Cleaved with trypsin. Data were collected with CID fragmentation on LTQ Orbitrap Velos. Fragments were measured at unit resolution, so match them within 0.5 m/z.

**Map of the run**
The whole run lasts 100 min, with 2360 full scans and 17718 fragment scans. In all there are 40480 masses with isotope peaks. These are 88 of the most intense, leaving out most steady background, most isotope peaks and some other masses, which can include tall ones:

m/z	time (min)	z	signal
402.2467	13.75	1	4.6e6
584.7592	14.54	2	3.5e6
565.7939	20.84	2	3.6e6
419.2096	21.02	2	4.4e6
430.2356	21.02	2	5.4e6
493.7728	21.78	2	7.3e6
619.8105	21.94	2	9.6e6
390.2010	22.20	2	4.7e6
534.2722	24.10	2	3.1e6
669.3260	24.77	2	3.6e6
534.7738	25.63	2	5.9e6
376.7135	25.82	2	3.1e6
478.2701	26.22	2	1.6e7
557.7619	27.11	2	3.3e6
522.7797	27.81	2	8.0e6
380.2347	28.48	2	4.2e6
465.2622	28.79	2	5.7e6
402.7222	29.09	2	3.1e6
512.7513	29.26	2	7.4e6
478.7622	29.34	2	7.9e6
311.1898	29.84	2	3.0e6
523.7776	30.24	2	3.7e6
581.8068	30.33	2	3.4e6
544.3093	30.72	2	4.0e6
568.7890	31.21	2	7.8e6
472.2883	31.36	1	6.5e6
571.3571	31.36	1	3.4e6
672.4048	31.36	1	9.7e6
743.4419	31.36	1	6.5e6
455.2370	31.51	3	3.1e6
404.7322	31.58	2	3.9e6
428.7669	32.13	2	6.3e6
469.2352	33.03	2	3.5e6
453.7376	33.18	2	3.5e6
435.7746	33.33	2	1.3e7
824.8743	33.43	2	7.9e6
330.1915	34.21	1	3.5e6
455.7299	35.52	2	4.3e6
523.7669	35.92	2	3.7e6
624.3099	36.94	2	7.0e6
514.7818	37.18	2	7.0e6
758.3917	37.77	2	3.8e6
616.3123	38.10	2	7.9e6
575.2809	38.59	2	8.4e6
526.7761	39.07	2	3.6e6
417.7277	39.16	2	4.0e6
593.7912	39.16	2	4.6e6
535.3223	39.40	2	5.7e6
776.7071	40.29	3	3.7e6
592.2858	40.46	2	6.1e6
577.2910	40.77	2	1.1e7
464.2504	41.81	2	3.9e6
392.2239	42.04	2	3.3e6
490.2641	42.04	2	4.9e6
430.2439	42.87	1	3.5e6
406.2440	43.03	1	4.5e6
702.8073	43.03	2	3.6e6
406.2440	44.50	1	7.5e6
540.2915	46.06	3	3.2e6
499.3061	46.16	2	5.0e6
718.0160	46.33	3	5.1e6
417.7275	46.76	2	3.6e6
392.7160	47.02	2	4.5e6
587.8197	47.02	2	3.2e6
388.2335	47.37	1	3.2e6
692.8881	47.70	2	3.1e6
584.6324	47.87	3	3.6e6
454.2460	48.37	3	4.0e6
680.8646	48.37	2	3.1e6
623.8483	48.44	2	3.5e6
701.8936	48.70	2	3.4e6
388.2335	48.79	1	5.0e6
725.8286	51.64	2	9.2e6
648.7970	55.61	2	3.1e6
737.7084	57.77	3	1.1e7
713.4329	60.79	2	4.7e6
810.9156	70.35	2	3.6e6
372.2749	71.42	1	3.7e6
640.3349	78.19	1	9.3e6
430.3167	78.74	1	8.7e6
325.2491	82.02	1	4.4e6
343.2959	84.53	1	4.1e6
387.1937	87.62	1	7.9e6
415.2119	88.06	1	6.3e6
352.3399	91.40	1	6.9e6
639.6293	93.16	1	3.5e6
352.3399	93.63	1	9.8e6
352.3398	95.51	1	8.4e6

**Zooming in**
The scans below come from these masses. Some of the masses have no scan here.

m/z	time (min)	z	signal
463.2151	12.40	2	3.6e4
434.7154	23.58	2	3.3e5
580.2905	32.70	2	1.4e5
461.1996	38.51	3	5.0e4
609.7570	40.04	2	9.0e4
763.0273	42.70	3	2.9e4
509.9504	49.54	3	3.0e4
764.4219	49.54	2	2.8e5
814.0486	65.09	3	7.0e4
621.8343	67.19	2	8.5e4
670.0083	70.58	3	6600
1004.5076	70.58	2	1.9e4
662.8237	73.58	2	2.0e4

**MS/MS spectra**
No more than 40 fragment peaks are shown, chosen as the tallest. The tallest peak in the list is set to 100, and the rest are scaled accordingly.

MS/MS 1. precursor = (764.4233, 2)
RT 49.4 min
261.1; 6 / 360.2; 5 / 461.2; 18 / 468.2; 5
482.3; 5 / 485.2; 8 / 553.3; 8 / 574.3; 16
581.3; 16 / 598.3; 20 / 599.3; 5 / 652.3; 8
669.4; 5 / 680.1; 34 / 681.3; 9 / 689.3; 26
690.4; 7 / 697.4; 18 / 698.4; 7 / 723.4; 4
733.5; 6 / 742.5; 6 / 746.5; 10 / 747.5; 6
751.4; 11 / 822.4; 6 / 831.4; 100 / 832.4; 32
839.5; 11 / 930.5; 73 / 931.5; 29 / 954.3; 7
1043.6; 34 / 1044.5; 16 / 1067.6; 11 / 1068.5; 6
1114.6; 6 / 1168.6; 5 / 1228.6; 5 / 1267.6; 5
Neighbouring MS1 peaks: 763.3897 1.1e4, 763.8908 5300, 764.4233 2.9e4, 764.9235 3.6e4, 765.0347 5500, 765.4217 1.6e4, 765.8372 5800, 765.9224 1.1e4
Annotated peaks: 261.1 = y2, 360.2 = y3, 461.2 = y4, 574.3 = y5, 689.3 = y6, 831.4 = y8, 930.5 = y9, 1043.6 = y10, 1114.6 = y11, 1228.6 = y12, 485.2 = b5, 598.3 = b6, 697.4 = b7, 839.5 = b9, 954.3 = b10, 1067.6 = b11, 1168.6 = b12, 1267.6 = b13, 742.5 = y7-H2O, 468.2 = b5-NH3, 581.3 = b6-NH3, 751.4 = b8-NH3, 822.4 = b9-NH3, 669.4 = a7, 599.3 = b6 isotope, 690.4 = y6 isotope, 698.4 = b7 isotope, 832.4 = y8 isotope, 931.5 = y9 isotope, 1044.5 = y10 isotope, 1068.5 = b11 isotope
Candidate sequences:
* VAENALVAADITVNK, probability 0.99

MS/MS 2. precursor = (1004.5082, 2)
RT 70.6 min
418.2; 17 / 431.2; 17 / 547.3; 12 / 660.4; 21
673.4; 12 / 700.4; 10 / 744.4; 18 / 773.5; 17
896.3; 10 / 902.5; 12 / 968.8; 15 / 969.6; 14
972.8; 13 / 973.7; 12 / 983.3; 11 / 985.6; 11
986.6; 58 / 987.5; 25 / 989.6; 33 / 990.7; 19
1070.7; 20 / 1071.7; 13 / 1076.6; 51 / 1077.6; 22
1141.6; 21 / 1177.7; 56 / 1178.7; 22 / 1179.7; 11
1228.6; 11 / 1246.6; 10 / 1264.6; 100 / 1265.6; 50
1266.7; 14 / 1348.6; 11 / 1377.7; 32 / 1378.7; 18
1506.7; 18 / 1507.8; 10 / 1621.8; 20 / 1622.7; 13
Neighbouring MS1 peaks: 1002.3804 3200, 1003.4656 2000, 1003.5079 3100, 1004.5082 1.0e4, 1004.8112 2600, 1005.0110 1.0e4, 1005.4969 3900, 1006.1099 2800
Annotated peaks: 418.2 = y4, 547.3 = y5, 660.4 = y6, 773.5 = y7, 902.5 = y8, 989.6 = y9, 1076.6 = y10, 1177.7 = y11, 1264.6 = y12, 1377.7 = y13, 1506.7 = y14, 1621.8 = y15, 744.4 = b7, 1348.6 = b13, 1246.6 = y12-H2O, 990.7 = y9 isotope, 1077.6 = y10 isotope, 1178.7 = y11 isotope, 1265.6 = y12 isotope, 1378.7 = y13 isotope, 1507.8 = y14 isotope, 1622.7 = y15 isotope
Candidate sequences:
* APAFDELSTSSEILETGIK, probability 0.99

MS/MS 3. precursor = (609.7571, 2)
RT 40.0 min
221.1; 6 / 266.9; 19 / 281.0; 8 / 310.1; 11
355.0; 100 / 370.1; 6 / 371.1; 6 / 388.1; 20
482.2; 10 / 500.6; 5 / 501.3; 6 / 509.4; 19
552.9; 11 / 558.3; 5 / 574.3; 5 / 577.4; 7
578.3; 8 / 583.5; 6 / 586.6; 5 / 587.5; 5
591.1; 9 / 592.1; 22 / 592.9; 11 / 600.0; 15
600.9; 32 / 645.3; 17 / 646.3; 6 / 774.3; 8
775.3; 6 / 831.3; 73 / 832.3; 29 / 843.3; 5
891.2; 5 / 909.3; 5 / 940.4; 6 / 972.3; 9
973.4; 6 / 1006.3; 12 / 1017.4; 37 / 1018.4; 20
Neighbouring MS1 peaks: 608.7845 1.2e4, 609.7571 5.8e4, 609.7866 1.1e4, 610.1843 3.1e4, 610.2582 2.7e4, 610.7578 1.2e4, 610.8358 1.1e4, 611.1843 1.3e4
Annotated peaks: 310.1 = y2, 482.2 = y4, 645.3 = y5, 774.3 = y6, 831.3 = y7, 1017.4 = y8, 509.4 = y8(2+), 552.9 = y9(2+), 388.1 = b3, 574.3 = b5, 909.3 = b8, 370.1 = b3-H2O, 371.1 = b3-NH3, 891.2 = b8-H2O, 600.9 = precursor-H2O(2+), 646.3 = y5 isotope, 832.3 = y7 isotope, 1018.4 = y8 isotope
Candidate sequences:
* NSWGEYGDYK, probability 0.99

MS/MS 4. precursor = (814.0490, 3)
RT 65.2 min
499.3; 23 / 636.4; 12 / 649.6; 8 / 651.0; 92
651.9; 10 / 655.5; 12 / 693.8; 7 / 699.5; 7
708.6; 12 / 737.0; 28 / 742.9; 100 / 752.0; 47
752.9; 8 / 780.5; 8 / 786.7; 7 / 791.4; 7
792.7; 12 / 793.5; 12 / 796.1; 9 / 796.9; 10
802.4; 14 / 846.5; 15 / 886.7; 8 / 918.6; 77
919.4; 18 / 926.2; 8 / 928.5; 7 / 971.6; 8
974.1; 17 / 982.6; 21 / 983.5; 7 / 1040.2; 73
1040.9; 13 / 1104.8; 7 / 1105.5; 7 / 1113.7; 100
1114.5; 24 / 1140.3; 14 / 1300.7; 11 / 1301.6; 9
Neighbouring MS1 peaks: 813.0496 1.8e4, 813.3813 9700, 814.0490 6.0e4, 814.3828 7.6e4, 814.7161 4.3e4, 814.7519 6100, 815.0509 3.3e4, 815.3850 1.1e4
Annotated peaks: 499.3 = y4, 636.4 = y5, 846.5 = y7, 1300.7 = y11, 651.0 = y11(2+), 708.6 = y12(2+), 752.0 = y13(2+), 918.6 = y15(2+), 982.6 = y16(2+), 655.5 = y16(3+), 1040.2 = y17(2+), 693.8 = y17(3+), 1113.7 = y18(2+), 780.5 = y19(3+), 791.4 = b6, 1140.3 = b9, 971.6 = b16(2+), 699.5 = y12-H2O(2+), 742.9 = y18(3+) or y13-H2O(2+), 1301.6 = y11 isotope
Candidate sequences:
* TLFDQWM[Oxidation]SDPENNPIHPNLR, probability 0.99

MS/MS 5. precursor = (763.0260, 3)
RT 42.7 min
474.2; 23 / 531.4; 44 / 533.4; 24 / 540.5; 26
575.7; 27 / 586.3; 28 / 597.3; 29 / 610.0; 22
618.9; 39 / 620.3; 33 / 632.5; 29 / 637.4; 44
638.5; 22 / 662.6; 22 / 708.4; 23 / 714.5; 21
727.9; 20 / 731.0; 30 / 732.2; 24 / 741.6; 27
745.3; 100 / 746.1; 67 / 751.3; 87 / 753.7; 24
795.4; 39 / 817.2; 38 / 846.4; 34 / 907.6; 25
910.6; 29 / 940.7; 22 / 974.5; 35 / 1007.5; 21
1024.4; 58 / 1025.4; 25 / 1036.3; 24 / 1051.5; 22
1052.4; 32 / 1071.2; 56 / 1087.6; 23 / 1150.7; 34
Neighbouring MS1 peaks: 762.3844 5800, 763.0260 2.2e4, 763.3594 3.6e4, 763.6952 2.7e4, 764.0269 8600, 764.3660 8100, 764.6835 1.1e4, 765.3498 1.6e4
Annotated peaks: 474.2 = y4, 637.4 = y5, 708.4 = y6, 795.4 = y7, 910.6 = y8, 1024.4 = y9, 846.4 = y16(2+), 597.3 = b5, 540.5 = b10(2+), 1150.7 = b11, 575.7 = b11(2+), 632.5 = b12(2+), 1071.2 = b20(2+), 1007.5 = y9-NH3, 531.4 = b10-H2O(2+), 817.2 = b16-H2O(2+), 907.6 = b8 or b17(2+), 638.5 = y5 isotope, 1025.4 = y9 isotope
Candidate sequences:
* QTGYM[Oxidation]PVNTAALNDSAYQQAK, probability 0.90

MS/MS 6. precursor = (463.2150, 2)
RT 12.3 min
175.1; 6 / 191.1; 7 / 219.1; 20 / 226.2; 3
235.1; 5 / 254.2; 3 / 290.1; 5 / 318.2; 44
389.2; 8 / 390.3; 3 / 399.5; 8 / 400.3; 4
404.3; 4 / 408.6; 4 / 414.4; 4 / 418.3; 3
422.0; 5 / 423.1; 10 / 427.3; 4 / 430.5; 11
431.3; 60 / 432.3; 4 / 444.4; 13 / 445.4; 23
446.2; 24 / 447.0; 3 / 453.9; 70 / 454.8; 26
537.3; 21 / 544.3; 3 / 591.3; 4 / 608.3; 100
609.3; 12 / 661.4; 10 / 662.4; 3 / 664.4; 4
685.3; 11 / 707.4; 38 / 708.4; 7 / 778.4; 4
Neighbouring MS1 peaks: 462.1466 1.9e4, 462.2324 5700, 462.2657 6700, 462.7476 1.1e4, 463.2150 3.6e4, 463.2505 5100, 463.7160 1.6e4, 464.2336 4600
Annotated peaks: 175.1 = y1, 423.1 = y3, 537.3 = y4, 608.3 = y5, 707.4 = y6, 778.4 = y7, 219.1 = b2, 318.2 = b3, 389.2 = b4, 591.3 = y5-NH3, 191.1 = a2, 290.1 = a3, 453.9 = precursor-H2O(2+), 390.3 = b4 isotope, 609.3 = y5 isotope, 708.4 = y6 isotope
Candidate sequences:
* M[Oxidation]AVANTM[Oxidation]R, probability 0.99

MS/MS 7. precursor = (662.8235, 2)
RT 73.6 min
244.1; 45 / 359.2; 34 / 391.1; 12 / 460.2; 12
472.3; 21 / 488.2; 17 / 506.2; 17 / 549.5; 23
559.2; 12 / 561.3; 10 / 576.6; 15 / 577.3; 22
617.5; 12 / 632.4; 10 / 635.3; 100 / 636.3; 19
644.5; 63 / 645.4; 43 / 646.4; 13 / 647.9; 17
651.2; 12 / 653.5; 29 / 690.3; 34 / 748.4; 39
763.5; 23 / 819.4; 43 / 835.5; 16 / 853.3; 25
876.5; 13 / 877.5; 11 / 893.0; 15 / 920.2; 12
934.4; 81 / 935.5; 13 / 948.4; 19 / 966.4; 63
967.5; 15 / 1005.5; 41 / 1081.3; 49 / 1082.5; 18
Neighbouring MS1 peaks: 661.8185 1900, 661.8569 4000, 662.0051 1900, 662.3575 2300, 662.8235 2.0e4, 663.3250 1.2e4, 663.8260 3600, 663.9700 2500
Annotated peaks: 244.1 = y2, 359.2 = y3, 472.3 = y4, 635.3 = y5, 748.4 = y6, 819.4 = y7, 934.4 = y8, 1005.5 = y9, 391.1 = b4, 506.2 = b5, 690.3 = b7, 853.3 = b8, 966.4 = b9, 1081.3 = b10, 488.2 = b5-H2O, 559.2 = b6-H2O, 948.4 = b9-H2O, 636.3 = y5 isotope, 935.5 = y8 isotope, 967.5 = b9 isotope, 1082.5 = b10 isotope
Candidate sequences:
* N[Deamidated]GFADALYLDPK, probability 0.99

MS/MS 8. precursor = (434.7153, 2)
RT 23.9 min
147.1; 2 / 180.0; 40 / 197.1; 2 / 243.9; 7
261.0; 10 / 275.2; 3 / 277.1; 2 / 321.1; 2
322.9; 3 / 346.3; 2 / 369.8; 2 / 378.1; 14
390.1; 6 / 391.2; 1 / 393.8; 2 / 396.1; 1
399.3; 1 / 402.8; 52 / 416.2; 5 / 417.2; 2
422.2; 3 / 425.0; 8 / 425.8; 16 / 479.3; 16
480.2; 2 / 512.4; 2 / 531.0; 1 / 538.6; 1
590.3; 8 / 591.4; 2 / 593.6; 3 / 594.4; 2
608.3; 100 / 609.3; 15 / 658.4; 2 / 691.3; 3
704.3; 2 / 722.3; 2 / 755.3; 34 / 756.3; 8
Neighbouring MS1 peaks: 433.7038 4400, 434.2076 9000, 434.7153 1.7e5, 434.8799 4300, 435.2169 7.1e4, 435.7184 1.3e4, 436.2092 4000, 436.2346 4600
Annotated peaks: 147.1 = y1, 275.2 = y3, 422.2 = y4, 479.3 = y5, 608.3 = y6, 755.3 = y7, 378.1 = y7(2+), 261.0 = b2, 390.1 = b3, 722.3 = b7, 590.3 = y6-H2O, 704.3 = b7-H2O, 425.8 = precursor-H2O(2+), 391.2 = b3 isotope, 480.2 = y5 isotope, 591.4 = y6-H2O isotope, 609.3 = y6 isotope, 756.3 = y7 isotope
Candidate sequences:
* IM[Oxidation]EGFGAK, probability 0.95

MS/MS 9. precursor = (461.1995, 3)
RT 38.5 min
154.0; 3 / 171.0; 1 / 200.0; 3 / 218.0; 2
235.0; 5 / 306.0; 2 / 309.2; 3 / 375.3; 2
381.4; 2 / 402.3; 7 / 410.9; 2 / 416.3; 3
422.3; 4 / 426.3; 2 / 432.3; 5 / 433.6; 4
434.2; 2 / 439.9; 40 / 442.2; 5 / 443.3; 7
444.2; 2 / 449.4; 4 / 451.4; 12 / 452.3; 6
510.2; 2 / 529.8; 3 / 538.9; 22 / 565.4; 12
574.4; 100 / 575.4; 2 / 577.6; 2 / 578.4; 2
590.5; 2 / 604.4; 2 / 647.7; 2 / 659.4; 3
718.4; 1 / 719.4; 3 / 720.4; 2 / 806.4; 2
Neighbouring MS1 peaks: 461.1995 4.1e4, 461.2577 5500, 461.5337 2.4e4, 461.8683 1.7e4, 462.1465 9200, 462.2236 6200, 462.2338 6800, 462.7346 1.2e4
Annotated peaks: 309.2 = y4(2+), 402.3 = y6(2+), 538.9 = y9(2+), 574.4 = y10(2+), 235.0 = b2, 529.8 = y9-H2O(2+), 565.4 = y10-H2O(2+), 451.4 = y7-NH3(2+) or b9(2+)
Candidate sequences:
* SM[Oxidation]AGTDADHWFK, probability 0.99

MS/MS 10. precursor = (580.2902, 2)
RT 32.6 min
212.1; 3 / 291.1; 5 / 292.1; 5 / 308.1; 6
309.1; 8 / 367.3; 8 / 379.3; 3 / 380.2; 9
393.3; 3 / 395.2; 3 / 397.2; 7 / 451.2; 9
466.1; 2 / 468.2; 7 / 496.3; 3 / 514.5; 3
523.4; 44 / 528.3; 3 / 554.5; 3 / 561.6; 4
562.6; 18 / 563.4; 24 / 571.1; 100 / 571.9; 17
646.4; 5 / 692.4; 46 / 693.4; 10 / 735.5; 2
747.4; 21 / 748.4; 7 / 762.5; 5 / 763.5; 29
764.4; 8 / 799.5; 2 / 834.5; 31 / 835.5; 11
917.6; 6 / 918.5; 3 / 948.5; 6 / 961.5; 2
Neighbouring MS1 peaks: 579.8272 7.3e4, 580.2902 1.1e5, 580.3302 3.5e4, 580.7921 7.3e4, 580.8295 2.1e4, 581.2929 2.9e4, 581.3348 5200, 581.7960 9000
Annotated peaks: 393.3 = y3, 692.4 = y6, 763.5 = y7, 834.5 = y8, 948.5 = y9, 523.4 = y10(2+), 212.1 = b2, 397.2 = b4, 468.2 = b5, 308.1 = b3-H2O, 309.1 = b3-NH3, 379.3 = b4-H2O, 380.2 = b4-NH3, 451.2 = b5-NH3, 571.1 = precursor-H2O(2+), 693.4 = y6 isotope, 764.4 = y7 isotope, 835.5 = y8 isotope
Candidate sequences:
* NPNAAPSDFVK, probability 0.99

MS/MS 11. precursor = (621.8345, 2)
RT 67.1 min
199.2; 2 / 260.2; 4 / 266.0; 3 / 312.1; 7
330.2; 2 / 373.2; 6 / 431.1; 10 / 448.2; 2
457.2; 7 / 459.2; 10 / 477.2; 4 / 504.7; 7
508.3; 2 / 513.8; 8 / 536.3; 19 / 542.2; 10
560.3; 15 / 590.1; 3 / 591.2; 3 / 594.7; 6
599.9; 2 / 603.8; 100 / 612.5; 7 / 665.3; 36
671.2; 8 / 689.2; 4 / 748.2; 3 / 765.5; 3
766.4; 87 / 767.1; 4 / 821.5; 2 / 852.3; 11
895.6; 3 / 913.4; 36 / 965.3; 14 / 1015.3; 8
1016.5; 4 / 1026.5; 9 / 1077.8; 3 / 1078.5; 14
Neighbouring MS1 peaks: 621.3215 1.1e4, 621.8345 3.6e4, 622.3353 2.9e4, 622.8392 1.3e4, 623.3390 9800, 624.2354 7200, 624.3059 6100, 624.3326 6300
Annotated peaks: 260.2 = y2, 373.2 = y3, 536.3 = y4, 665.3 = y5, 766.4 = y6, 913.4 = y7, 457.2 = y7(2+), 1026.5 = y8, 513.8 = y8(2+), 330.2 = b3, 477.2 = b4, 895.6 = y7-H2O, 448.2 = y7-H2O(2+), 504.7 = y8-H2O(2+), 199.2 = b2-H2O, 312.1 = b3-H2O, 459.2 = b4-H2O, 560.3 = b5-H2O, 689.2 = b6-H2O, 852.3 = b7-H2O, 965.3 = b8-H2O, 1078.5 = b9-H2O
Candidate sequences:
* ESLFTEYIIK, probability 0.99

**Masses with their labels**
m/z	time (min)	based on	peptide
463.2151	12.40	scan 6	M[Oxidation]AVANTM[Oxidation]R
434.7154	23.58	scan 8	IM[Oxidation]EGFGAK
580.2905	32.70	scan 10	NPNAAPSDFVK
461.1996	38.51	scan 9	SM[Oxidation]AGTDADHWFK
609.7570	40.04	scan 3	NSWGEYGDYK
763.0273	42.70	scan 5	QTGYM[Oxidation]PVNTAALNDSAYQQAK
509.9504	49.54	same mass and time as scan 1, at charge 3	VAENALVAADITVNK
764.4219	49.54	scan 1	VAENALVAADITVNK
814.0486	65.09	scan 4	TLFDQWM[Oxidation]SDPENNPIHPNLR
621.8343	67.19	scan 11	ESLFTEYIIK
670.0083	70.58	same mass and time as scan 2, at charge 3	APAFDELSTSSEILETGIK
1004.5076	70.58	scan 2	APAFDELSTSSEILETGIK
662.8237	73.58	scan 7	N[Deamidated]GFADALYLDPK